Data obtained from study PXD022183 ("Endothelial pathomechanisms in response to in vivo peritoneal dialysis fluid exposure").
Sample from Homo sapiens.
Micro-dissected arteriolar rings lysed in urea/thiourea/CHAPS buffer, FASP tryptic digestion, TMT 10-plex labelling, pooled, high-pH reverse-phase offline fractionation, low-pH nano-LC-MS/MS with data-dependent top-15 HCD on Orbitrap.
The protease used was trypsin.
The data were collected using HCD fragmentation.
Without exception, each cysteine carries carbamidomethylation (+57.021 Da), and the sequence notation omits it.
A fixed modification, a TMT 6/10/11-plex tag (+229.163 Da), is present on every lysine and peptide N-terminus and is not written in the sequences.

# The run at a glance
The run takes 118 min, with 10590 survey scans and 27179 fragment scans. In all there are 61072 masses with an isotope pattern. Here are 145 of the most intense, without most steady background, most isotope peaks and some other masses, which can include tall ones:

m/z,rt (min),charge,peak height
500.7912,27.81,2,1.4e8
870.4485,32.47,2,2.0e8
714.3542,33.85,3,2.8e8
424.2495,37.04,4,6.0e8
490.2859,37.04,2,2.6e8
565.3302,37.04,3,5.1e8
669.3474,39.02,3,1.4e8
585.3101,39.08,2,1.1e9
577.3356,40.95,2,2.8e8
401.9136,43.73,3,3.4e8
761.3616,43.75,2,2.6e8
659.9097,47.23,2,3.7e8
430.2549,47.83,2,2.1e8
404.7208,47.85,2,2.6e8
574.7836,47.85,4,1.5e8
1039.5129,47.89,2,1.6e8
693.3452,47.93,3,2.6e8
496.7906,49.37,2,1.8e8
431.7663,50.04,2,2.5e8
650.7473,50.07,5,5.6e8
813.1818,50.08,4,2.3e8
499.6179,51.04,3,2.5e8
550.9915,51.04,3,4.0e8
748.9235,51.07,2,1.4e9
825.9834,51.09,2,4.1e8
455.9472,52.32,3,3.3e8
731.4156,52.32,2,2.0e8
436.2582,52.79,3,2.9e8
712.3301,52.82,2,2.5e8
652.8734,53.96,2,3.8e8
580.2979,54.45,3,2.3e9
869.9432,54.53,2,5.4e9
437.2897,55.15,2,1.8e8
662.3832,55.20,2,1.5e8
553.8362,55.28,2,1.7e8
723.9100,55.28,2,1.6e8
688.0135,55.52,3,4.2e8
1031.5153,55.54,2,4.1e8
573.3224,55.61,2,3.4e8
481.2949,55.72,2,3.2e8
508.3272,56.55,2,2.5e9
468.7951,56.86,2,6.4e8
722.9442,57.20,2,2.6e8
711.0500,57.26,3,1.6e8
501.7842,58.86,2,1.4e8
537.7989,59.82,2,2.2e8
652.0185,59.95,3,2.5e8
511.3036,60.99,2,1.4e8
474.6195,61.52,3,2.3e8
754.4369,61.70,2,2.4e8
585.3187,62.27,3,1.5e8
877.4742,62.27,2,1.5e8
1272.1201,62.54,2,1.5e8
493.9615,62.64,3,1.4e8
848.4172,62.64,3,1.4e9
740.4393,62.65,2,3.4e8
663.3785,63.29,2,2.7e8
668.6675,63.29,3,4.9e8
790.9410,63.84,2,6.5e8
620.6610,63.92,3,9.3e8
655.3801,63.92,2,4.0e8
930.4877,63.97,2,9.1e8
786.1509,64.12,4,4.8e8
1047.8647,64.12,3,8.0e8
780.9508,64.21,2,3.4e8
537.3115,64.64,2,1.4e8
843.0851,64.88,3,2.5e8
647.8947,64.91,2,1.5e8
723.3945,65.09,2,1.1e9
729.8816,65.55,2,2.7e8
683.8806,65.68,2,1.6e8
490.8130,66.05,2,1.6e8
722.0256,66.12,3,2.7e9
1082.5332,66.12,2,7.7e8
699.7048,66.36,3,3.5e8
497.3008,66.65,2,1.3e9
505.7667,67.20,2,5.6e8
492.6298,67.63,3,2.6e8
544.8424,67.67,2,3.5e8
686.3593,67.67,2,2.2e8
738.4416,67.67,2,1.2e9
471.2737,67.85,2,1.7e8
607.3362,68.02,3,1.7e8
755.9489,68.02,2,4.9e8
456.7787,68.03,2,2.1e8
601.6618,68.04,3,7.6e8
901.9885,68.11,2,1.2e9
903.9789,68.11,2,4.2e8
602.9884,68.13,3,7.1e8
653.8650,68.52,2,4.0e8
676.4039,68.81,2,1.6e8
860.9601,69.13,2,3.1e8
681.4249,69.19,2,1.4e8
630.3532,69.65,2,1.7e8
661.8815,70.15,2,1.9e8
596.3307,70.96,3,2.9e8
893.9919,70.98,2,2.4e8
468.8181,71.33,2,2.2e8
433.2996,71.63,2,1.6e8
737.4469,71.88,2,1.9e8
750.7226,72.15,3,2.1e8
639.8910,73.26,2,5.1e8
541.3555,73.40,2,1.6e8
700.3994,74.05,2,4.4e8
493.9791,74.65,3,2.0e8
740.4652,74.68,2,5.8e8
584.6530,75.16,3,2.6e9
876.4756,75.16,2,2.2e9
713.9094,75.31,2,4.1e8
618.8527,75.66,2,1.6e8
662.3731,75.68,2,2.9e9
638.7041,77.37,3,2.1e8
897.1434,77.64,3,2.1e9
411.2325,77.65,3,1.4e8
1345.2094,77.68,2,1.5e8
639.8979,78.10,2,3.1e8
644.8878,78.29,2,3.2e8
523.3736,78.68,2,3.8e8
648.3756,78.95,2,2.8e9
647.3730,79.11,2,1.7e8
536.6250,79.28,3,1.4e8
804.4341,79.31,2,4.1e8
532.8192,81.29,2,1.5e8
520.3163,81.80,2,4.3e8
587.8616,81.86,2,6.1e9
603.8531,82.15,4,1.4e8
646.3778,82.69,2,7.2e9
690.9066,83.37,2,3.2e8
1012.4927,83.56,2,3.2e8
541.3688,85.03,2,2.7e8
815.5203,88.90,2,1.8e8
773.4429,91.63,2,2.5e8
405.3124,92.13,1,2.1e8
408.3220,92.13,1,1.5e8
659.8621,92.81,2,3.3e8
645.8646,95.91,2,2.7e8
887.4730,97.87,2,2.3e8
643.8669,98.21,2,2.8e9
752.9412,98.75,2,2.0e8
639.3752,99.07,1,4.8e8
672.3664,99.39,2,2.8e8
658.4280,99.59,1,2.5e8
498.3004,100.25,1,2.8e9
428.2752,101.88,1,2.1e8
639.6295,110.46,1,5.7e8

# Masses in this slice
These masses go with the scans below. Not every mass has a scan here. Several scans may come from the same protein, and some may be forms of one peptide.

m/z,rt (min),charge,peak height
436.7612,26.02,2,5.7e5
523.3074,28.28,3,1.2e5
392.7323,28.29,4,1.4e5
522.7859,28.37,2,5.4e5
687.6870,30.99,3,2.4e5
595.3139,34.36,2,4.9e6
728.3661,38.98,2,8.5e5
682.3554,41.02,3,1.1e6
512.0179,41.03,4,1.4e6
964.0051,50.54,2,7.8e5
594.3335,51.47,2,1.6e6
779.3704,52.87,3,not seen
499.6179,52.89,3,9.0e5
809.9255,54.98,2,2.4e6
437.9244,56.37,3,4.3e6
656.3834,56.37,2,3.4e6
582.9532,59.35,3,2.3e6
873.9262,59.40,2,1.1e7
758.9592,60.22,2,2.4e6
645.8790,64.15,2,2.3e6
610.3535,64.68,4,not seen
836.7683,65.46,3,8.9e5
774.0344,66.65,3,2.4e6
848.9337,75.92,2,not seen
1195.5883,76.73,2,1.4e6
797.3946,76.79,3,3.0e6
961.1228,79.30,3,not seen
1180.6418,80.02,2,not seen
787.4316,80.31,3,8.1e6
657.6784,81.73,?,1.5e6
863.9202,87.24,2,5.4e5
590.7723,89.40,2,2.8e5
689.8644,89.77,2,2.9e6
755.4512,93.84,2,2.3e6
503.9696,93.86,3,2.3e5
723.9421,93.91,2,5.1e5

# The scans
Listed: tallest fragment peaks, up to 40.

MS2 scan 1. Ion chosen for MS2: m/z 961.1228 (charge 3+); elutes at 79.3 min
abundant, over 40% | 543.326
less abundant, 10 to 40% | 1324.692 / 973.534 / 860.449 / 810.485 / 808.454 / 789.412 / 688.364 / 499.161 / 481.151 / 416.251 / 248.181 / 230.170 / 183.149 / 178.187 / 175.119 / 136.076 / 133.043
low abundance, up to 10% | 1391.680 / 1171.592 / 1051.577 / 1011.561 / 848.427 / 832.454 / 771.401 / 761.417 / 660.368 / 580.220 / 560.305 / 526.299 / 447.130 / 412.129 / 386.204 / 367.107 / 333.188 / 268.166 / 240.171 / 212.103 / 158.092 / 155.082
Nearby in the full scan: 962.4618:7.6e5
ID: WSGQTAICDNGAGYCSNPGIPIGTR, probability 99%
Protein: Complement factor B (CFB, P00751)
Matched peaks: 133.043: C(cam) immonium | 136.076: Y immonium | 155.082: internal-PG | 158.092: y1-NH3 | 175.119: y1 | 212.103: internal-NP | 230.170: tag ion | 268.166: internal-PGI | 333.188: y3 | 416.251: b1 | 447.130: internal-CDNG | 526.299: y5-NH3 | 543.326: y5 | 560.305: b3 | 660.368: a4 | 688.364: b4 | 761.417: a5 | 771.401: b5-H2O | 789.412: b5 | 810.485: y8 | 832.454: a6 | 860.449: b6 | 973.534: b7 | 1011.561: y10 | 1171.592: y11 | 1391.680: y13

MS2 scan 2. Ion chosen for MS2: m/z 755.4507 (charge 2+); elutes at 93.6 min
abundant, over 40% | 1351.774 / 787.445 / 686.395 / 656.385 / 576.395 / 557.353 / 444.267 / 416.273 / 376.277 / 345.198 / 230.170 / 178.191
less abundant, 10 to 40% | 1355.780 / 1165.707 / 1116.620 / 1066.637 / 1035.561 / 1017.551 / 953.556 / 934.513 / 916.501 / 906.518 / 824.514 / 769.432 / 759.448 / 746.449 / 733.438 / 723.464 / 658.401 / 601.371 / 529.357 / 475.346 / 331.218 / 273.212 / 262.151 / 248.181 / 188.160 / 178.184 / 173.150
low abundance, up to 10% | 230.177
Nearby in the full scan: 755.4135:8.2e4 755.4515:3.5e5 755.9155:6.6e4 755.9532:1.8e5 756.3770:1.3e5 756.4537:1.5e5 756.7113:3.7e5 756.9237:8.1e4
ID: DVLETFTVK, probability 99%
Protein: CD9 antigen (CD9, P21926)
Matched peaks: 230.170: tag ion | 345.198: b1 | 376.277: y1 | 416.273: a2 | 444.267: b2 | 475.346: y2 | 529.357: a3 | 557.353: b3 | 576.395: y3 | 658.401: a4 | 686.395: b4 | 723.464: y4 | 746.449: precursor-H2O++ | 759.448: a5 | 769.432: b5-H2O | 787.445: b5 | 824.514: y5 | 906.518: a6 | 916.501: b6-H2O | 934.513: b6 | 953.556: y6 | 1017.551: b7-H2O | 1035.561: b7 | 1066.637: y7 | 1116.620: b8-H2O | 1165.707: y8

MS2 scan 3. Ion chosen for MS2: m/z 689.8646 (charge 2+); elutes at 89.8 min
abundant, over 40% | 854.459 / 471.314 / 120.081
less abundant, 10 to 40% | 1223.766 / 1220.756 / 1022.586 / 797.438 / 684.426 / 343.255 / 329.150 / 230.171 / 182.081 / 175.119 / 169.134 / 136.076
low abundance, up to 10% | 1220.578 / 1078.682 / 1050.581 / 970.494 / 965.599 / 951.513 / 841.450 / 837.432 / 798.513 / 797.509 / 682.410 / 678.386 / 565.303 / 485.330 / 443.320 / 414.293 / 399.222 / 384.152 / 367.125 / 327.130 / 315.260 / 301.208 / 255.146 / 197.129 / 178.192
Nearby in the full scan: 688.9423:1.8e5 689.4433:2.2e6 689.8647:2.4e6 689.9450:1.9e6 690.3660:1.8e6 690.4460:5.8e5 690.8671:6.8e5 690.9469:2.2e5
ID: IQPNDGPVFY, probability 99%
Protein: CB1 cannabinoid receptor-interacting protein 1 (CNRIP1, Q96F85)
Matched peaks: 120.081: F immonium | 136.076: Y immonium | 169.134: internal-PV-CO | 182.081: y1 | 197.129: internal-PV | 230.171: tag ion | 315.260: a1 | 327.130: internal-PND | 329.150: y2 | 343.255: b1 | 384.152: internal-PNDG | 443.320: a2 | 471.314: b2 | 682.410: b4 | 797.438: b5 | 837.432: b6-NH3 | 854.459: b6 | 951.513: b7 | 1022.586: a8 | 1050.581: b8

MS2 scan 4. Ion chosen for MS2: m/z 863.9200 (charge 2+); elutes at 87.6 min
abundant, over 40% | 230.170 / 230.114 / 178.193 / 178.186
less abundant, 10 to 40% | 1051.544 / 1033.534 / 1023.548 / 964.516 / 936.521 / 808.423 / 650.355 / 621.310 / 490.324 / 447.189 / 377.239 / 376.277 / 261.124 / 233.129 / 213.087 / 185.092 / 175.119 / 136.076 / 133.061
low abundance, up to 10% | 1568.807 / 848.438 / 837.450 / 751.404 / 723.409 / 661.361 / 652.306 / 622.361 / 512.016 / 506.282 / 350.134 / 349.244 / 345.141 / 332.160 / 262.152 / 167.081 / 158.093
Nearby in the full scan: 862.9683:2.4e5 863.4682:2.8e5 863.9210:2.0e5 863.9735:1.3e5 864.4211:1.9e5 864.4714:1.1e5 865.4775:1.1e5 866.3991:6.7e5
ID: FLCTGGVSPYADPN, probability 99%
Protein: Complement factor B (CFB, P00751)
Matched peaks: 133.061: y1 | 136.076: Y immonium | 167.081: internal-SP-H2O | 185.092: internal-SP | 213.087: y2-NH3 | 230.114: y2 | 230.170: tag ion | 233.129: internal-PY-CO | 261.124: internal-PY | 332.160: internal-PYA | 345.141: y3 | 349.244: a1 | 350.134: internal-YAD | 377.239: b1 | 447.189: internal-PYAD | 490.324: b2 | 622.361: a3 | 650.355: b3 | 723.409: a4 | 751.404: b4 | 808.423: b5 | 936.521: a7 | 964.516: b7 | 1023.548: a8 | 1033.534: b8-H2O | 1051.544: b8

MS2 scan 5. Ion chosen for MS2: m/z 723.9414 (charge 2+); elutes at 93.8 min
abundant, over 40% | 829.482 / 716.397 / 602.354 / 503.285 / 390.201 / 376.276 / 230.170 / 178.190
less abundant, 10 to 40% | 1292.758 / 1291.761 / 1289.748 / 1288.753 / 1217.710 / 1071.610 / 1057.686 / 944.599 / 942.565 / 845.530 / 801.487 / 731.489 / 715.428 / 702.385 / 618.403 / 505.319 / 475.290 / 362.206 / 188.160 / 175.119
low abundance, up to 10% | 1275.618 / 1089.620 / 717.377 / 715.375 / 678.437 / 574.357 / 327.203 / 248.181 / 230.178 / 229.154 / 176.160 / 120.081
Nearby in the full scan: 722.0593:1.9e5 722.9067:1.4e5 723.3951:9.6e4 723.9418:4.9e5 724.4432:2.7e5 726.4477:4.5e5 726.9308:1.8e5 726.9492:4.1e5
ID: CLVNLIEK, probability 99%
Protein: Complement factor B (CFB, P00751)
Matched peaks: 230.170: tag ion | 327.203: internal-LVN | 362.206: a1 | 376.276: y1 | 390.201: b1 | 475.290: a2 | 503.285: b2 | 505.319: y2 | 574.357: a3 | 602.354: b3 | 618.403: y3 | 715.428: precursor-NH3++ | 716.397: b4 | 731.489: y4 | 801.487: a5 | 829.482: b5 | 845.530: y5 | 942.565: b6 | 944.599: y6 | 1057.686: y7 | 1071.610: b7

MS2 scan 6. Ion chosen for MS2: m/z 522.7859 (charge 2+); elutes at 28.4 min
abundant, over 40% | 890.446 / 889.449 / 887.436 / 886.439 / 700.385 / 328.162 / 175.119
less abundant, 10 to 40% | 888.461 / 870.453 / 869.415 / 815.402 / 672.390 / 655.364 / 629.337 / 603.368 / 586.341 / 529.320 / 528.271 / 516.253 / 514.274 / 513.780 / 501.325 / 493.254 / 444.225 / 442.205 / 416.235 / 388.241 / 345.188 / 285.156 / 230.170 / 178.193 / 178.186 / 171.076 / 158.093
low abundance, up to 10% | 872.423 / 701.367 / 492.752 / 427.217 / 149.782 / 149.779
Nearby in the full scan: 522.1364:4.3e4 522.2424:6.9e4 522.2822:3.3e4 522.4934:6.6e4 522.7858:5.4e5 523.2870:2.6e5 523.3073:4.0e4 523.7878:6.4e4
ID: GEIGNP(+15.99)GR, probability 70%
Protein: Collagen alpha-2(I) chain (COL1A2, P08123), if the peptide is right
Matched peaks: 158.093: y1-NH3 | 171.076: internal-P(+15.99)G | 175.119: y1 | 230.170: tag ion | 285.156: internal-IGN | 328.162: y3-NH3 | 345.188: y3 | 388.241: a2 | 416.235: b2 | 442.205: y4-NH3 | 501.325: a3 | 513.780: precursor-H2O++ | 514.274: precursor-NH3++ | 516.253: y5 | 529.320: b3 | 586.341: b4 | 629.337: y6 | 672.390: a5 | 700.385: b5 | 870.453: b7

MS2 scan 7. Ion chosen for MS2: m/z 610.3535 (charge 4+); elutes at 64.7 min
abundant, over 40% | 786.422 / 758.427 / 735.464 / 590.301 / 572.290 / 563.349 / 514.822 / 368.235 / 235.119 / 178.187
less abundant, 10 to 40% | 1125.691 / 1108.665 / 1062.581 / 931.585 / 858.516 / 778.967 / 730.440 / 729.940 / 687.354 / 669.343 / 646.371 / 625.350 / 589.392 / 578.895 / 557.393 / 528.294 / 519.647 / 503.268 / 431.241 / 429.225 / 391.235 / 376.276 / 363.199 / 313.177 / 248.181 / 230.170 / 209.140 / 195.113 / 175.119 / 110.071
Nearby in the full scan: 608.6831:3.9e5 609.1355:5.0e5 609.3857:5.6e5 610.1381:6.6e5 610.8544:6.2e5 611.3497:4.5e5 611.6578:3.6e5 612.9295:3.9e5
ID: DASSPVPPPHVPPPVPPLRPR, probability 99%
Protein: Sorbin and SH3 domain-containing protein 2 (SORBS2, O94875)
Matched peaks: 110.071: H immonium | 175.119: y1 | 195.113: internal-PP | 230.170: tag ion | 235.119: internal-PH | 368.235: y6++ | 391.235: internal-PVPP | 429.225: internal-PPPH | 431.241: internal-PPHV | 503.268: b3 | 514.822: y9++ | 528.294: internal-PPPHV | 563.349: y10++ | 572.290: b4-H2O | 590.301: b4 | 625.350: internal-PVPPPH | 669.343: b5-H2O | 687.354: b5 | 729.940: y13++ | 730.440: y13++ isotope | 735.464: y6 | 758.427: a6 | 786.422: b6 | 931.585: y8 | 1108.665: y10-NH3 | 1125.691: y10

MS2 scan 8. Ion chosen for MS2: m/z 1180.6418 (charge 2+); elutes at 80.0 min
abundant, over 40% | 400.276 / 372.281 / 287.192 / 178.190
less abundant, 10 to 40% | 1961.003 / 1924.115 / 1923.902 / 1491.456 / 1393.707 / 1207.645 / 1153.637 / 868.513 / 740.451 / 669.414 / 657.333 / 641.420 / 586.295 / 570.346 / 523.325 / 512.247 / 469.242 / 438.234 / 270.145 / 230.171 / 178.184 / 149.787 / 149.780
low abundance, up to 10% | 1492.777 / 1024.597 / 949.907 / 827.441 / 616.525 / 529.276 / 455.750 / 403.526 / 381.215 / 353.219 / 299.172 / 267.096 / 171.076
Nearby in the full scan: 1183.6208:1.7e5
ID: GLP(+15.99)GVAGAVGEP(+15.99)GPLGIAGP(+15.99)P(+15.99)GAR, probability 70%
Protein: Collagen alpha-2(I) chain (COL1A2, P08123), if the peptide is right
Matched peaks: 171.076: internal-P(+15.99)G | 230.171: tag ion | 270.145: internal-P(+15.99)GV | 287.192: b1 | 299.172: internal-VAGA | 372.281: a2 | 381.215: internal-P(+15.99)GPL | 400.276: b2 | 438.234: internal-P(+15.99)GPLG | 469.242: internal-P(+15.99)GVAGA | 512.247: y5-NH3 | 529.276: y5 | 570.346: b4 | 586.295: y6 | 641.420: a5 | 657.333: y7 | 669.414: b5 | 740.451: b6 | 827.441: y9 | 868.513: b8 | 1024.597: b10 | 1153.637: b11 | 1207.645: y13 | 1393.707: y15 | 1492.777: y16 | 1961.003: y22

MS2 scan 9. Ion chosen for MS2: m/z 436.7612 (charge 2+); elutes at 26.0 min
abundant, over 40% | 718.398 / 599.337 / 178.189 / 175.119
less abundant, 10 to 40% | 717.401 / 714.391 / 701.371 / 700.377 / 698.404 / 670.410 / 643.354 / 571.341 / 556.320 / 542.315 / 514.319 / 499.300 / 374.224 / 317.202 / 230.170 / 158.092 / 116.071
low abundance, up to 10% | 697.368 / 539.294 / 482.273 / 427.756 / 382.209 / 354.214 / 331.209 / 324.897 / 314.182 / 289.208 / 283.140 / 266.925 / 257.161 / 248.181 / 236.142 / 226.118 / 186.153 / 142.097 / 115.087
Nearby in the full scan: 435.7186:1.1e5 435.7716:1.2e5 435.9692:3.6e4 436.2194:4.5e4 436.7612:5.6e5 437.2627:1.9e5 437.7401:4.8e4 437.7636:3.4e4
ID: SGPAGVR, probability 95%
Protein: Collagen alpha-2(I) chain (COL1A2, P08123)
Matched peaks: 158.092: y1-NH3 | 175.119: y1 | 226.118: internal-GPA | 230.170: tag ion | 257.161: y2-NH3 | 283.140: internal-GPAG | 289.208: a1 | 314.182: y3-NH3 | 317.202: b1 | 331.209: y3 | 374.224: b2 | 427.756: precursor-H2O++ | 482.273: y5-NH3 | 499.300: y5 | 514.319: a4 | 539.294: y6-NH3 | 542.315: b4 | 556.320: y6 | 571.341: a5 | 599.337: b5 | 670.410: a6 | 698.404: b6

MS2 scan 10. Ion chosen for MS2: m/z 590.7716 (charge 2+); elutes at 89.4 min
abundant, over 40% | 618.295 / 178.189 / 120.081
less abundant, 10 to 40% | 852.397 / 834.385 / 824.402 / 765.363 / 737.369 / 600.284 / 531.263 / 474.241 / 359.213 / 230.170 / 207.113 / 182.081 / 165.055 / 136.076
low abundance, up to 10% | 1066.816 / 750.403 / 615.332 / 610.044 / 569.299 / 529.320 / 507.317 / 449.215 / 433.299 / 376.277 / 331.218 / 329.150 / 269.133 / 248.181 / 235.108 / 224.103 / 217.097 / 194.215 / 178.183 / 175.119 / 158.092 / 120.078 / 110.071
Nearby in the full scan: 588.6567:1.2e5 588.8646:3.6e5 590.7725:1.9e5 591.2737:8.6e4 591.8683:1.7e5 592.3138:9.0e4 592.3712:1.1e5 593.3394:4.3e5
ID: EDGSFSFY, probability 99%
Protein: BOS complex subunit NOMO1 (NOMO1, Q15155) (or a close relative)
Matched peaks: 120.081: F immonium | 136.076: Y immonium | 182.081: y1 | 207.113: internal-SF-CO | 217.097: internal-SF-H2O | 230.170: tag ion | 235.108: internal-SF | 329.150: y2 | 331.218: a1 | 359.213: b1 | 474.241: b2 | 531.263: b3 | 600.284: b4-H2O | 618.295: b4 | 737.369: a5 | 765.363: b5 | 824.402: a6 | 834.385: b6-H2O | 852.397: b6

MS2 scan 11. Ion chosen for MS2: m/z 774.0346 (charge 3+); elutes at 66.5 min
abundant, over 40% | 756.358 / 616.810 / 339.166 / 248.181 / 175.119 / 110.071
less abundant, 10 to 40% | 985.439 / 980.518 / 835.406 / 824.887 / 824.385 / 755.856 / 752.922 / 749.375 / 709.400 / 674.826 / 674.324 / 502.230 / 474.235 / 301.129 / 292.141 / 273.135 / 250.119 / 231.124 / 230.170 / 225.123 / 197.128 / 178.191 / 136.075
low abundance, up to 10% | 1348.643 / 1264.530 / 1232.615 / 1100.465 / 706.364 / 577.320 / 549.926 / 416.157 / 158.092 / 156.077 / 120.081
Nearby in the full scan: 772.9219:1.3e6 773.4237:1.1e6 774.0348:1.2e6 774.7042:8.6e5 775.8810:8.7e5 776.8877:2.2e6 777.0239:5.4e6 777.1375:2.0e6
ID: EAFEEMEGTSPSSPPPSGVR, probability 90%
Protein: Tensin-1 (TNS1, Q9HBL0)
Matched peaks: 120.081: F immonium | 158.092: y1-NH3 | 175.119: y1 | 230.170: tag ion | 577.320: b3 | 706.364: b4 | 709.400: y7 | 835.406: b5 | 980.518: y10

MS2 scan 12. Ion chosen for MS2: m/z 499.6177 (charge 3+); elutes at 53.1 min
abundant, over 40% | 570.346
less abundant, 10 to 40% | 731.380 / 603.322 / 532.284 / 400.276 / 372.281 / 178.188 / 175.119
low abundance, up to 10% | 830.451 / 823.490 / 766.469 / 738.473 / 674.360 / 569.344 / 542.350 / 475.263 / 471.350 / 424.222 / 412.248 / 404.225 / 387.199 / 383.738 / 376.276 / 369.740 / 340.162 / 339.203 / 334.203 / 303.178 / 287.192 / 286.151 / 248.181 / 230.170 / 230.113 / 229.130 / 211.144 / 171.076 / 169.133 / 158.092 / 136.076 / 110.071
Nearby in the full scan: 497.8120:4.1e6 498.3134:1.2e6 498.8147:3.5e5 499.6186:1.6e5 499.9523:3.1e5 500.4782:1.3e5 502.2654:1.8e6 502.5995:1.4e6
ID: GIP(+15.99)GPVGAAGATGAR, probability 75%
Protein: Collagen alpha-2(I) chain (COL1A2, P08123), if the peptide is right
Matched peaks: 158.092: y1-NH3 | 171.076: internal-P(+15.99)G | 175.119: y1 | 229.130: y2-NH3 | 230.113: internal-GAT | 230.170: tag ion | 286.151: y3-NH3 | 287.192: b1 | 303.178: y3 | 372.281: a2 | 387.199: y4-NH3 | 400.276: b2 | 404.225: y4 | 424.222: internal-P(+15.99)GPVG | 475.263: y5 | 532.284: y6 | 542.350: a4 | 570.346: b4 | 603.322: y7 | 674.360: y8 | 731.380: y9 | 738.473: a6 | 766.469: b6 | 823.490: b7 | 830.451: y10

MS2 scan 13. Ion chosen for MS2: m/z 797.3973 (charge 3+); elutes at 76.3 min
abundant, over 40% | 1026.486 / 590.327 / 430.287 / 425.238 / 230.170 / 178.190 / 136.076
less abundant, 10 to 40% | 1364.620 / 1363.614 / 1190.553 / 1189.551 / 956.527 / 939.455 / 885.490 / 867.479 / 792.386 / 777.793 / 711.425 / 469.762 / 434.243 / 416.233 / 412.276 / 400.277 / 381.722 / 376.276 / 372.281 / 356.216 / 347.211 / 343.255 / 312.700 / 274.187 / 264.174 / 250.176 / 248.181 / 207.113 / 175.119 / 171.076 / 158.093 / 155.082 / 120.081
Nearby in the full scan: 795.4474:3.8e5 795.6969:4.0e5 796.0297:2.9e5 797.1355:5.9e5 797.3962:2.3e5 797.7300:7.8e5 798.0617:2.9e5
ID: LSPPSSSAASSYSFSDLNSTR, probability 99%
Protein: Emerin (EMD, P50402)
Matched peaks: 120.081: F immonium | 136.076: Y immonium | 158.093: y1-NH3 | 175.119: y1 | 230.170: tag ion | 343.255: b1 | 412.276: b2-H2O | 430.287: b2 | 590.327: y5 | 711.425: b5 | 792.386: y7 | 867.479: b7-H2O | 885.490: b7 | 939.455: y8 | 956.527: b8 | 1026.486: y9 | 1189.551: y10 | 1363.614: y12 | 1364.620: y12 isotope

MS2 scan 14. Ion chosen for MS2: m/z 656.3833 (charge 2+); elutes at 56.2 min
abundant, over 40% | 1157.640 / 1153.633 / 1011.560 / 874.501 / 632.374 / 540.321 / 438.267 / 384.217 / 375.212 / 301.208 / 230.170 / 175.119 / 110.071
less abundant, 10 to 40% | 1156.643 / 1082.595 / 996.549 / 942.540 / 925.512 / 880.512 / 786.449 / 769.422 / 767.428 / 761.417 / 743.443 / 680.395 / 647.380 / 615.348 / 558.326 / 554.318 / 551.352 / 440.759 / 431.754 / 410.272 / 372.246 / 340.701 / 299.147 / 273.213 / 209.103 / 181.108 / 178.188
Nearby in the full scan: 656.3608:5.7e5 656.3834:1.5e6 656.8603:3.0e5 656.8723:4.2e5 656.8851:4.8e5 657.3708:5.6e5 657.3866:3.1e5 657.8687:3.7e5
ID: AHLESLVASR, probability 99%
Protein: Tensin-1 (TNS1, Q9HBL0)
Matched peaks: 110.071: H immonium | 175.119: y1 | 230.170: tag ion | 273.213: a1 | 301.208: b1 | 375.212: b5-H2O++ | 384.217: b5++ | 410.272: a2 | 431.754: b6-H2O++ | 438.267: b2 | 440.759: b6++ | 551.352: b3 | 615.348: y6-NH3 | 632.374: y6 | 647.380: precursor-H2O++ | 680.395: b4 | 761.417: y7 | 767.428: b5 | 874.501: y8 | 880.512: b6 | 1011.560: y9

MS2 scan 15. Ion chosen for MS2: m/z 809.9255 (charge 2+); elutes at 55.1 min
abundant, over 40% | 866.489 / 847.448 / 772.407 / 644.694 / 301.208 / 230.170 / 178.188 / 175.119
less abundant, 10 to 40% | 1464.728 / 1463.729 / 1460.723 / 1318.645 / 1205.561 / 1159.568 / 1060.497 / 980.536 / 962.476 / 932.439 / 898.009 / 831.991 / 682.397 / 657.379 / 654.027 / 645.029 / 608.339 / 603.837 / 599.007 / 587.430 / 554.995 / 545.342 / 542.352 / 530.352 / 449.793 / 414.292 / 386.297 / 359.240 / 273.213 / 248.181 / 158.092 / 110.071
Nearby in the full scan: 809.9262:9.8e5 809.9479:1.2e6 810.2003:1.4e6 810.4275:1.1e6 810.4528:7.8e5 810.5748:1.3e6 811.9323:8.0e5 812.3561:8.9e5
ID: AIQDDCQVITAR, probability 99%
Protein: Vacuolar protein sorting-associated protein 51 homolog (VPS51, Q9UID3)
Matched peaks: 158.092: y1-NH3 | 175.119: y1 | 230.170: tag ion | 273.213: a1 | 301.208: b1 | 386.297: a2 | 414.292: b2 | 542.352: b3 | 657.379: b4 | 772.407: b5 | 847.448: y7 | 932.439: b6 | 962.476: y8 | 1060.497: b7 | 1159.568: b8 | 1205.561: y10 | 1318.645: y11

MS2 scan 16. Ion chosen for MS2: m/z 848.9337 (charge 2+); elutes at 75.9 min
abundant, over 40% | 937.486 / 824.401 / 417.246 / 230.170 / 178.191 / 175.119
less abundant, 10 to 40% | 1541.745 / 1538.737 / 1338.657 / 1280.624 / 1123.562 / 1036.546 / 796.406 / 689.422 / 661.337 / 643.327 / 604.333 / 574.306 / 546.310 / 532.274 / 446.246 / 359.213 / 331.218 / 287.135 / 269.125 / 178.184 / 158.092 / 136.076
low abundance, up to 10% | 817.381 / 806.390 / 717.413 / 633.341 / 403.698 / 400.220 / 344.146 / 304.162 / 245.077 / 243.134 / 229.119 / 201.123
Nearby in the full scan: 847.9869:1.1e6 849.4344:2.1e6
ID: ESQSYLVEDLER, probability 99%
Protein: Apoptosis-associated speck-like protein containing a CARD (PYCARD, Q9ULZ3)
Matched peaks: 136.076: Y immonium | 158.092: y1-NH3 | 175.119: y1 | 201.123: internal-VE-CO | 229.119: internal-VE | 230.170: tag ion | 243.134: internal-LE | 245.077: internal-ED | 287.135: y2-NH3 | 304.162: y2 | 331.218: a1 | 344.146: internal-VED | 359.213: b1 | 400.220: y3-NH3 | 417.246: y3 | 446.246: b2 | 532.274: y4 | 546.310: a3 | 574.306: b3 | 633.341: a4 | 643.327: b4-H2O | 661.337: b4 | 796.406: a5 | 806.390: b5-H2O | 824.401: b5 | 937.486: b6 | 1036.546: b7 | 1123.562: y9 | 1280.624: b9 | 1338.657: y11

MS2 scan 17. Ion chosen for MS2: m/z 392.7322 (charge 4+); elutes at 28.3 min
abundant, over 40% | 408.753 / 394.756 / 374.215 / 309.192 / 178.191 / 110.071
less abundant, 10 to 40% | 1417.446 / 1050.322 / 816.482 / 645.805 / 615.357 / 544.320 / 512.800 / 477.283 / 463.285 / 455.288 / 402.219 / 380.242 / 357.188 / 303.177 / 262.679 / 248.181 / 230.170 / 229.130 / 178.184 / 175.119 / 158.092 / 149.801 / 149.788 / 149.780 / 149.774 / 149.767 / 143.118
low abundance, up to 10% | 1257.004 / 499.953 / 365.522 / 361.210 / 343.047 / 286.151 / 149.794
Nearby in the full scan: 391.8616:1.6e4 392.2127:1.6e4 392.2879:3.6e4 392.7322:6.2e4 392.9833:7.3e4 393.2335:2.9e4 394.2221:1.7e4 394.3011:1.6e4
ID: GDKGHAGLAGAR, probability 99%
Protein: Collagen alpha-2(I) chain (COL1A2, P08123)
Matched peaks: 110.071: H immonium | 158.092: y1-NH3 | 175.119: y1 | 229.130: y2-NH3 | 230.170: tag ion | 286.151: y3-NH3 | 303.177: y3 | 357.188: y4-NH3 | 361.210: b7+++ | 374.215: y4 | 380.242: b3++ | 402.219: b2 | 408.753: b4++ | 477.283: b5++ | 512.800: b6++ | 544.320: y6 | 615.357: y7

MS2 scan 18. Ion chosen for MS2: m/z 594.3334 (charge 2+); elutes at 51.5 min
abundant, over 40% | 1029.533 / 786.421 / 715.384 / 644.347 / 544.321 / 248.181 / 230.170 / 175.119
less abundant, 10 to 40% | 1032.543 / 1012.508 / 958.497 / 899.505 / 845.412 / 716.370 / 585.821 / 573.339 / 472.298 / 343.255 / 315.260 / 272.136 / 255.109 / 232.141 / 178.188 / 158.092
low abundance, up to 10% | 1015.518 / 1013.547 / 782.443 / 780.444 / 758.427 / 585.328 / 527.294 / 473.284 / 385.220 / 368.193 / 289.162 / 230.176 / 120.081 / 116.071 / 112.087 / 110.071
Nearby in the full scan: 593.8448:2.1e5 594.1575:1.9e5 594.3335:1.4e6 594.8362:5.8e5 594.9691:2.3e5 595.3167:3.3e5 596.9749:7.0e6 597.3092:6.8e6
ID: LEGDAALNR, probability 99%
Protein: Protein SGT1 homolog (SUGT1, Q9Y2Z0)
Matched peaks: 112.087: R-NH3 immonium | 158.092: y1-NH3 | 175.119: y1 | 230.170: tag ion | 272.136: y2-NH3 | 289.162: y2 | 315.260: a1 | 343.255: b1 | 385.220: y3-NH3 | 472.298: b2 | 473.284: y4 | 527.294: y5-NH3 | 544.321: y5 | 585.328: precursor-H2O++ | 585.821: precursor-NH3++ | 644.347: b4 | 715.384: b5 | 716.370: y7 | 758.427: a6 | 786.421: b6 | 845.412: y8 | 899.505: b7 | 1013.547: b8

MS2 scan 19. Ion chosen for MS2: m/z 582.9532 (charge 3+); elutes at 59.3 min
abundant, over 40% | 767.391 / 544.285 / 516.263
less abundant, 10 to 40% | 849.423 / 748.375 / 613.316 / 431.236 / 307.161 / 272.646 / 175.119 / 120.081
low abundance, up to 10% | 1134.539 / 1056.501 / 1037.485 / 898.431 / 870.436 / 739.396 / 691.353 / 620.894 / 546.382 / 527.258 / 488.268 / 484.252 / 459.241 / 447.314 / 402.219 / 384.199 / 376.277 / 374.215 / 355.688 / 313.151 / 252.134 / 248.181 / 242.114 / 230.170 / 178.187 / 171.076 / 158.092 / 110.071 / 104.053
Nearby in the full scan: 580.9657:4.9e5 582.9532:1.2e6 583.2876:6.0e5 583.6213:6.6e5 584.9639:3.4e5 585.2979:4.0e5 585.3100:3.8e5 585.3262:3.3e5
ID: GDGGPPGMTGFP(+15.99)GAAGR, probability 99%
Protein: Collagen alpha-2(I) chain (COL1A2, P08123)
Matched peaks: 104.053: M immonium | 120.081: F immonium | 158.092: y1-NH3 | 171.076: internal-P(+15.99)G | 175.119: y1 | 230.170: tag ion | 242.114: internal-P(+15.99)GA | 252.134: internal-GPP | 272.646: y6++ | 313.151: internal-P(+15.99)GAA | 374.215: y4 | 402.219: b2 | 431.236: y5 | 459.241: b3 | 488.268: a4 | 516.263: b4 | 527.258: y6-NH3 | 544.285: y6 | 613.316: b5 | 691.353: y7 | 739.396: a7 | 748.375: y8 | 767.391: b7 | 849.423: y9 | 870.436: a8 | 898.431: b8 | 1037.485: y11 | 1056.501: b10 | 1134.539: y12

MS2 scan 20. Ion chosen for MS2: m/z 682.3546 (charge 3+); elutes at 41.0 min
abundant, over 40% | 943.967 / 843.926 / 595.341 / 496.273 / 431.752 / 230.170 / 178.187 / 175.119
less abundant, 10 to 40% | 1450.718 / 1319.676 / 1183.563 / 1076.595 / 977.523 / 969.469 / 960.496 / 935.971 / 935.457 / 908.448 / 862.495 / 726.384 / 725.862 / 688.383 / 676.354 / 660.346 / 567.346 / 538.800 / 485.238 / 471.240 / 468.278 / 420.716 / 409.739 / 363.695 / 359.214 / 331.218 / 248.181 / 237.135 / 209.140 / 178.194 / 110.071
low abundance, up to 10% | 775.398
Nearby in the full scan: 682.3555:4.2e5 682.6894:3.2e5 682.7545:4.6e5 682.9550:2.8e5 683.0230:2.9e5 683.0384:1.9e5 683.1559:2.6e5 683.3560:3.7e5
ID: EHVMNEVDTNKDR, probability 99%
Protein: Nucleobindin-2 (NUCB2, P80303)
Matched peaks: 110.071: H immonium | 175.119: y1 | 209.140: internal-HV-CO | 230.170: tag ion | 237.135: internal-HV | 331.218: a1 | 359.214: b1 | 363.695: b4++ | 420.716: b5++ | 431.752: y5++ | 468.278: a2 | 485.238: b6++ | 496.273: b2 | 538.800: y7++ | 567.346: a3 | 595.341: b3 | 660.346: y9++ | 676.354: precursor-H2O+++ | 688.383: internal-DTNK | 725.862: y10++ | 726.384: b4 | 775.398: y11++ | 843.926: y12++ | 862.495: y5 | 935.971: b12++ | 960.496: y6-NH3 | 969.469: b6 | 977.523: y6 | 1076.595: y7 | 1183.563: b8 | 1319.676: y9 | 1450.718: y10

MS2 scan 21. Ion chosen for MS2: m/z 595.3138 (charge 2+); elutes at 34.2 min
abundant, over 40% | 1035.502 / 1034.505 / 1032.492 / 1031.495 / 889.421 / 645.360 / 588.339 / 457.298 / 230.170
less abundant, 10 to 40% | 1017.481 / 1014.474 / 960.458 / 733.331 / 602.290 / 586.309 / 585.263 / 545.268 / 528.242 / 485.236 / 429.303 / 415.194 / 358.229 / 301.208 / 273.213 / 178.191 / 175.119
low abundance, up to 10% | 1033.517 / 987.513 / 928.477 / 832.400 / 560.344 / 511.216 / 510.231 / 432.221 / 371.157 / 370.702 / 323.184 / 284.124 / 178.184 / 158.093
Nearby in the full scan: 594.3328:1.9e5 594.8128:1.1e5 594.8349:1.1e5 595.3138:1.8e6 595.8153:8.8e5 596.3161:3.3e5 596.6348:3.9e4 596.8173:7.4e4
ID: AGVMGP(+15.99)P(+15.99)GSR, probability 75%
Protein: Collagen alpha-2(I) chain (COL1A2, P08123), if the peptide is right
Matched peaks: 158.093: y1-NH3 | 175.119: y1 | 230.170: tag ion | 273.213: a1 | 284.124: internal-GP(+15.99)P(+15.99) | 301.208: b1 | 358.229: b2 | 371.157: internal-P(+15.99)P(+15.99)GS | 415.194: y4-NH3 | 429.303: a3 | 432.221: y4 | 457.298: b3 | 528.242: y5-NH3 | 545.268: y5 | 560.344: a4 | 585.263: y6-NH3 | 586.309: precursor-H2O++ | 588.339: b4 | 602.290: y6 | 645.360: b5 | 733.331: y7 | 832.400: y8 | 889.421: y9 | 928.477: b8

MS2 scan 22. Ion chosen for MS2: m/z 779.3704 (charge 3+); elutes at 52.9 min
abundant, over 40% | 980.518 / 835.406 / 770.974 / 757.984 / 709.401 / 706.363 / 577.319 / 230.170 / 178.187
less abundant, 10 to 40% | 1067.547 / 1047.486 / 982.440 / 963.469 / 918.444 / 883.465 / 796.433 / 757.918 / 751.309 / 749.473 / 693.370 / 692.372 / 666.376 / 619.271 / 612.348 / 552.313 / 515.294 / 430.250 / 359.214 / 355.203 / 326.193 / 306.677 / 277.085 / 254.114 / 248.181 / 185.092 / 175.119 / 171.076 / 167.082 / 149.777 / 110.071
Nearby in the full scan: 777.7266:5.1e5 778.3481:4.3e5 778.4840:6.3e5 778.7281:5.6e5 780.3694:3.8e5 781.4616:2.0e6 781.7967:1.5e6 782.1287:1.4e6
Compared with scan 11, the neutral mass is about 16.01 Da heavier. Recurring here: scan 11's b3, b4, b5, y1, y7 and y10.
ID: EAFEEM(+15.99)EGTSPSSPPPSGVR, probability 99%
Protein: Tensin-1 (TNS1, Q9HBL0)
Matched peaks: 167.082: internal-SP-H2O | 175.119: y1 | 185.092: internal-SP | 230.170: tag ion | 277.085: internal-EM(+15.99) | 306.677: y6++ | 355.203: y7++ | 359.214: b1 | 430.250: b2 | 515.294: y5 | 577.319: b3 | 612.348: y6 | 692.372: y7-NH3 | 706.363: b4 | 709.401: y7 | 796.433: y8 | 835.406: b5 | 883.465: y9 | 918.444: b6-CH4SO | 980.518: y10 | 982.440: b6 | 1047.486: b7-CH4SO | 1067.547: y11

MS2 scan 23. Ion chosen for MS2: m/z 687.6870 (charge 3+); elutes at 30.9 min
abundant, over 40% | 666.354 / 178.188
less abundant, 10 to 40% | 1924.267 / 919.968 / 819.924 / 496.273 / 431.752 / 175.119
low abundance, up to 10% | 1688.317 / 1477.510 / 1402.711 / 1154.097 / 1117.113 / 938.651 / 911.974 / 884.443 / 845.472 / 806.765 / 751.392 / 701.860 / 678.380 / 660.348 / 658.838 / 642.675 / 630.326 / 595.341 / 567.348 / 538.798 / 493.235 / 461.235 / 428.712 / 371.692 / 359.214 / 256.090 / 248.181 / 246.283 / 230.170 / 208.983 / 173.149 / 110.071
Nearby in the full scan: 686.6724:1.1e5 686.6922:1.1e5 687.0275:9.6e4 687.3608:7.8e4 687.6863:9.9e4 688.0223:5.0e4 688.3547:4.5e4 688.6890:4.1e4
Against scan 20, the neutral mass is about 16.00 Da heavier. The peaks in common include that scan's b1, b2, b3, y1, y5++, y7++ and y9++. Shifted by that mass, divided by the ion's charge: scan 20's b4++ to 371.692, b5++ to 428.712, b6++ to 493.235.
ID: EHVM(+15.99)NEVDTNKDR, probability 99%
Protein: Nucleobindin-2 (NUCB2, P80303)
Matched peaks: 110.071: H immonium | 175.119: y1 | 230.170: tag ion | 359.214: b1 | 371.692: b4++ | 428.712: b5++ | 431.752: y5++ | 493.235: b6++ | 496.273: b2 | 538.798: y7++ | 567.348: a3 | 595.341: b3 | 660.348: y9++ | 666.354: precursor-CH4SO+++ | 678.380: b4-CH4SO | 845.472: y5-NH3 | 1402.711: y10-CH4SO

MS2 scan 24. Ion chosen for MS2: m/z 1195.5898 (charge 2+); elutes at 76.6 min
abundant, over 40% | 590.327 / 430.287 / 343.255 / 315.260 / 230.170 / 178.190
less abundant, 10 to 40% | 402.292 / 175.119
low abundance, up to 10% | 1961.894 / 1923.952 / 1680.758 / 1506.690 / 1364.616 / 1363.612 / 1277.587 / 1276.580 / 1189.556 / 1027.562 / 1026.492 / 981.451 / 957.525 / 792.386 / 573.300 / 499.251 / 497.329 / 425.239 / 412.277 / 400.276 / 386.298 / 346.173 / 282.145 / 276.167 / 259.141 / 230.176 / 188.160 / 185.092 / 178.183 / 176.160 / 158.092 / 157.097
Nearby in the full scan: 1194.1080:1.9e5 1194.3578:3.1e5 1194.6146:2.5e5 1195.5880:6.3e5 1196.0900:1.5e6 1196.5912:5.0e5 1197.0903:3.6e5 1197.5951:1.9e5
The same neutral mass as scan 13, at another charge and at about the same time. Recurring here: scan 13's b1, b2, y1, y5, y7, y9, y10 and y12.
ID: LSPPSSSAASSYSFSDLNSTR, probability 99%
Protein: Emerin (EMD, P50402)
Matched peaks: 157.097: internal-SP-CO | 158.092: y1-NH3 | 175.119: y1 | 185.092: internal-SP | 230.170: tag ion | 259.141: y2-NH3 | 276.167: y2 | 282.145: internal-SPP | 315.260: a1 | 343.255: b1 | 346.173: y3-NH3 | 402.292: a2 | 412.277: b2-H2O | 430.287: b2 | 573.300: y5-NH3 | 590.327: y5 | 792.386: y7 | 1026.492: y9 | 1027.562: b9 | 1189.556: y10 | 1276.580: y11 | 1277.587: y11 isotope | 1363.612: y12 | 1364.616: y12 isotope

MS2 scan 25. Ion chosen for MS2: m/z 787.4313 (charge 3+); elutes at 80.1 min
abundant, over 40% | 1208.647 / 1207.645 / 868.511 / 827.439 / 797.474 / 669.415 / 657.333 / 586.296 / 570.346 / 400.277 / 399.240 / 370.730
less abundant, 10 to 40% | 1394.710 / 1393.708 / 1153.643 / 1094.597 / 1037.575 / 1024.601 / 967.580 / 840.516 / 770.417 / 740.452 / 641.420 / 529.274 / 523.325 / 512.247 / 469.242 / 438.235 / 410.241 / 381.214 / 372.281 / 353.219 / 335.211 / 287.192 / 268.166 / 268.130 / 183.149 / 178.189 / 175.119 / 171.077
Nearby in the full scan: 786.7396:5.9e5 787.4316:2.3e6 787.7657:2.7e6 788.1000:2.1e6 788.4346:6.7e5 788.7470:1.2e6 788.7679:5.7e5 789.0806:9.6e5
ID: GLP(+15.99)GVAGAVGEP(+15.99)GPLGIAGP(+15.99)P(+15.99)GAR, probability 75%
Protein: Collagen alpha-2(I) chain (COL1A2, P08123), if the peptide is right
Matched peaks: 171.077: internal-P(+15.99)G | 175.119: y1 | 268.130: internal-P(+15.99)GP | 268.166: internal-GPL | 287.192: b1 | 372.281: a2 | 381.214: internal-P(+15.99)GPL | 400.277: b2 | 438.235: internal-P(+15.99)GPLG | 469.242: internal-P(+15.99)GVAGA | 512.247: y5-NH3 | 529.274: y5 | 570.346: b4 | 586.296: y6 | 641.420: a5 | 657.333: y7 | 669.415: b5 | 740.452: b6 | 770.417: y8 | 797.474: b7 | 827.439: y9 | 840.516: a8 | 868.511: b8 | 967.580: b9 | 1024.601: b10 | 1037.575: y11 | 1094.597: y12 | 1153.643: b11 | 1207.645: y13 | 1208.647: y13 isotope | 1393.708: y15 | 1394.710: y15 isotope

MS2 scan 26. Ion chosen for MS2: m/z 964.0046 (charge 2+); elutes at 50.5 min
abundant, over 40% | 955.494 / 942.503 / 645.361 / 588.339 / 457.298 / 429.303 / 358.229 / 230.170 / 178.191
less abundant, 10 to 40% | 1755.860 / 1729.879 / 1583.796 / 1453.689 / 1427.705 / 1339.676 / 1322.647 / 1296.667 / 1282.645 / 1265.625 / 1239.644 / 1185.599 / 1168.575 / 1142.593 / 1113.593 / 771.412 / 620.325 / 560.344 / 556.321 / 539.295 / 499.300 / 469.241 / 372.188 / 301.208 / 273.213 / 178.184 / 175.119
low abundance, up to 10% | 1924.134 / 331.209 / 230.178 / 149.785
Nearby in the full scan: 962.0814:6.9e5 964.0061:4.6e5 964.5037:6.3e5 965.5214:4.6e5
ID: AGVMGPP(+15.99)GSRGASGPAGVR with an M+1 precursor, probability 75%; AGVMGP(+15.99)PGSRGASGPAGVR with an M+1 precursor, probability 5%
The doubt is over which residue is modified.
Protein: Collagen alpha-2(I) chain (COL1A2, P08123), if the peptide is right
Matched peaks, taking the likeliest candidate: 175.119: y1 | 230.170: tag ion | 273.213: a1 | 301.208: b1 | 331.209: y3 | 358.229: b2 | 429.303: a3 | 457.298: b3 | 499.300: y5 | 539.295: y6-NH3 | 556.321: y6 | 560.344: a4 | 588.339: b4 | 645.361: b5 | 771.412: y9

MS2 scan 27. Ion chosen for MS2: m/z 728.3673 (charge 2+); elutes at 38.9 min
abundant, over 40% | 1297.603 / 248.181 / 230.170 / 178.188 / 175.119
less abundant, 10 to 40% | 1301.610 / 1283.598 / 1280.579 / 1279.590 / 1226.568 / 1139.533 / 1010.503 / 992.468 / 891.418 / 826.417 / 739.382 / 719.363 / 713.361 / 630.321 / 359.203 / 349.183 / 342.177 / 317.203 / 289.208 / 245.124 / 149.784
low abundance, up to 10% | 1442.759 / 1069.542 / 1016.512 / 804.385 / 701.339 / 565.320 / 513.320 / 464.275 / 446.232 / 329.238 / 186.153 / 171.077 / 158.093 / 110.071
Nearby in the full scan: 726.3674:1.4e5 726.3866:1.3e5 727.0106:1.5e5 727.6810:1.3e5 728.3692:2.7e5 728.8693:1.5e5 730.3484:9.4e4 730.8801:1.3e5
ID: SFTSSSPSSPSR, probability 99%
Protein: Sorbin and SH3 domain-containing protein 2 (SORBS2, O94875)
Matched peaks: 158.093: y1-NH3 | 175.119: y1 | 230.170: tag ion | 245.124: y2-NH3 | 289.208: a1 | 317.203: b1 | 342.177: y3-NH3 | 359.203: y3 | 446.232: y4 | 464.275: b2 | 565.320: b3 | 630.321: y6 | 719.363: precursor-H2O++ | 739.382: b5 | 804.385: y8 | 826.417: b6 | 891.418: y9 | 992.468: y10 | 1010.503: b8 | 1139.533: y11

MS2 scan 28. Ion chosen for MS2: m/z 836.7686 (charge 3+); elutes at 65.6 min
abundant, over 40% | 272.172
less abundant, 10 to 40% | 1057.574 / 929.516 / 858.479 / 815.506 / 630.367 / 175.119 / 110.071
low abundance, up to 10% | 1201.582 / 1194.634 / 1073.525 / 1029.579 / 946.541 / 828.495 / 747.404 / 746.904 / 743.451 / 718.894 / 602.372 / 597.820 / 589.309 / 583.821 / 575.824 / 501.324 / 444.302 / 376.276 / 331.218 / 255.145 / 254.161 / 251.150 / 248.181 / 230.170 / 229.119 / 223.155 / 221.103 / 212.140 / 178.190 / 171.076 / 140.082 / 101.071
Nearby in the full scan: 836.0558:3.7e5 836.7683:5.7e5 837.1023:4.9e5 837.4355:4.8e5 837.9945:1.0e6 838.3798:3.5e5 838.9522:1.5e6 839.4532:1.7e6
ID: TLGEIDAQHIQGVQETATDPR, probability 99%
Protein: Isoform 3 of Hyccin (HYCC1, Q9BYI3-3)
Matched peaks: 101.071: Q immonium | 110.071: H immonium | 175.119: y1 | 223.155: internal-HI-CO | 229.119: internal-ID | 230.170: tag ion | 251.150: internal-HI | 254.161: y2-H2O | 255.145: y2-NH3 | 272.172: y2 | 331.218: b1 | 444.302: b2 | 501.324: b3 | 589.309: b9-NH3++ | 597.820: b9++ | 602.372: a4 | 630.367: b4 | 743.451: b5 | 746.904: b12++ | 858.479: b6 | 929.516: b7 | 1029.579: a8 | 1057.574: b8 | 1073.525: y10 | 1194.634: b9 | 1201.582: y11

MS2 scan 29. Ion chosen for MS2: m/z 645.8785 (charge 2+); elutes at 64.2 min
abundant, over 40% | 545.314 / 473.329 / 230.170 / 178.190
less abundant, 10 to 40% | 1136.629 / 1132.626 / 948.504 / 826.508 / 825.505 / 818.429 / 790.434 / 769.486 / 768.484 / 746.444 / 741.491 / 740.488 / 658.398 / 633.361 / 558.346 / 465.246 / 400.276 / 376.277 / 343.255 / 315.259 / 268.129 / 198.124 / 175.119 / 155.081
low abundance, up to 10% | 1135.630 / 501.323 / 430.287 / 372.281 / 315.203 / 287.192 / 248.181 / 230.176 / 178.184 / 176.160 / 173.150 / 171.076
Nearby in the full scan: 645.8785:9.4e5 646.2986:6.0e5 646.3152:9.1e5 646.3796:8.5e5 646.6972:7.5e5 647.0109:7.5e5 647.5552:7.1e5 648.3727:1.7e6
ID: ISDICPK, probability 99%
Protein: CD9 antigen (CD9, P21926)
Matched peaks: 230.170: tag ion | 315.259: a1 | 343.255: b1 | 376.277: y1 | 430.287: b2 | 473.329: y2 | 545.314: b3 | 633.361: y3 | 658.398: b4 | 746.444: y4 | 790.434: a5 | 818.429: b5 | 948.504: y6

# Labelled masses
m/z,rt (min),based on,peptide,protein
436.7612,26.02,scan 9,SGPAGVR,COL1A2
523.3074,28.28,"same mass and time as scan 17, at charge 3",GDKGHAGLAGAR,COL1A2
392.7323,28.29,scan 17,GDKGHAGLAGAR,COL1A2
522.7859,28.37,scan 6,GEIGNP(+15.99)GR (uncertain),"COL1A2, if the peptide is right"
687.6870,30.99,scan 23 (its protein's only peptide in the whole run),EHVM(+15.99)NEVDTNKDR,NUCB2 (rests on one peptide)
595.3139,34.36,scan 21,AGVMGP(+15.99)P(+15.99)GSR (uncertain),"COL1A2, if the peptide is right"
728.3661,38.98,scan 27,SFTSSSPSSPSR,SORBS2
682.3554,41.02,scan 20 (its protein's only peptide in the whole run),EHVMNEVDTNKDR,NUCB2 (rests on one peptide)
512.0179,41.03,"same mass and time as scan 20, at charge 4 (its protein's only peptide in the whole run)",EHVMNEVDTNKDR,NUCB2 (rests on one peptide)
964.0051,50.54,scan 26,AGVMGPP(+15.99)GSRGASGPAGVR with an M+1 precursor (uncertain),"COL1A2, if the peptide is right"
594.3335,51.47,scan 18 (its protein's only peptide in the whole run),LEGDAALNR,SUGT1 (rests on one peptide)
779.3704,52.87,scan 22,EAFEEM(+15.99)EGTSPSSPPPSGVR,TNS1
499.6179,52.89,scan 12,GIP(+15.99)GPVGAAGATGAR (uncertain),"COL1A2, if the peptide is right"
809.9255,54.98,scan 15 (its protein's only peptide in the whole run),AIQDDCQVITAR,VPS51 (rests on one peptide)
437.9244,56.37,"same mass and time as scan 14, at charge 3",AHLESLVASR,TNS1
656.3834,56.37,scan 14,AHLESLVASR,TNS1
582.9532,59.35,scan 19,GDGGPPGMTGFP(+15.99)GAAGR,COL1A2
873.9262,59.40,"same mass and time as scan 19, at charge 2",GDGGPPGMTGFP(+15.99)GAAGR,COL1A2
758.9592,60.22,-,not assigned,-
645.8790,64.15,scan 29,ISDICPK,CD9
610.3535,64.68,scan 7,DASSPVPPPHVPPPVPPLRPR,SORBS2
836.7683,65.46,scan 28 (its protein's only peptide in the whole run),TLGEIDAQHIQGVQETATDPR,HYCC1 (rests on one peptide)
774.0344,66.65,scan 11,EAFEEMEGTSPSSPPPSGVR,TNS1
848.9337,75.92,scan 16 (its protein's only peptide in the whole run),ESQSYLVEDLER,PYCARD (rests on one peptide)
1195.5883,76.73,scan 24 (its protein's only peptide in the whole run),LSPPSSSAASSYSFSDLNSTR,EMD (rests on one peptide)
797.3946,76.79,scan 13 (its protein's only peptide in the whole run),LSPPSSSAASSYSFSDLNSTR,EMD (rests on one peptide)
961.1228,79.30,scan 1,WSGQTAICDNGAGYCSNPGIPIGTR,CFB
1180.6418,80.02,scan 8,GLP(+15.99)GVAGAVGEP(+15.99)GPLGIAGP(+15.99)P(+15.99)GAR (uncertain),"COL1A2, if the peptide is right"
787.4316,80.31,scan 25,GLP(+15.99)GVAGAVGEP(+15.99)GPLGIAGP(+15.99)P(+15.99)GAR (uncertain),"COL1A2, if the peptide is right"
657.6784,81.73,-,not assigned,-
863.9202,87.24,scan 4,FLCTGGVSPYADPN,CFB
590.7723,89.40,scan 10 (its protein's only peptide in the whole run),EDGSFSFY,NOMO1 (or a close relative) (rests on one peptide)
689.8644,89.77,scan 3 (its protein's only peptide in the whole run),IQPNDGPVFY,CNRIP1 (rests on one peptide)
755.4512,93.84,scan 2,DVLETFTVK,CD9
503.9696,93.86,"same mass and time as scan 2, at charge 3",DVLETFTVK,CD9
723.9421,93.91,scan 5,CLVNLIEK,CFB

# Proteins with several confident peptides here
- Scans 1, 4 and 5: 3 peptides of Complement factor B (CFB, P00751). These scans cover residues 151-175, 292-299 and 680-693 of its 764 residues.
- Scans 2 and 29: 2 peptides of CD9 antigen (CD9, P21926). These scans cover residues 163-169 and 171-179 of its 228 residues.
- Scans 7 and 27: 2 peptides of Sorbin and SH3 domain-containing protein 2 (SORBS2, O94875). These scans cover residues 163-183 and 294-305 of its 1100 residues.
- Scans 9, 17 and 19: 3 peptides of Collagen alpha-2(I) chain (COL1A2, P08123). These scans cover residues 426-432, 508-519 and 778-794 of its 1366 residues. Scans 6, 8, 12, 21, 25 and 26 may belong here too.
- Scans 11, 14 and 22: 2 peptides of Tensin-1 (TNS1, Q9HBL0). These scans cover residues 795-804 and 1076-1095 of its 1839 residues.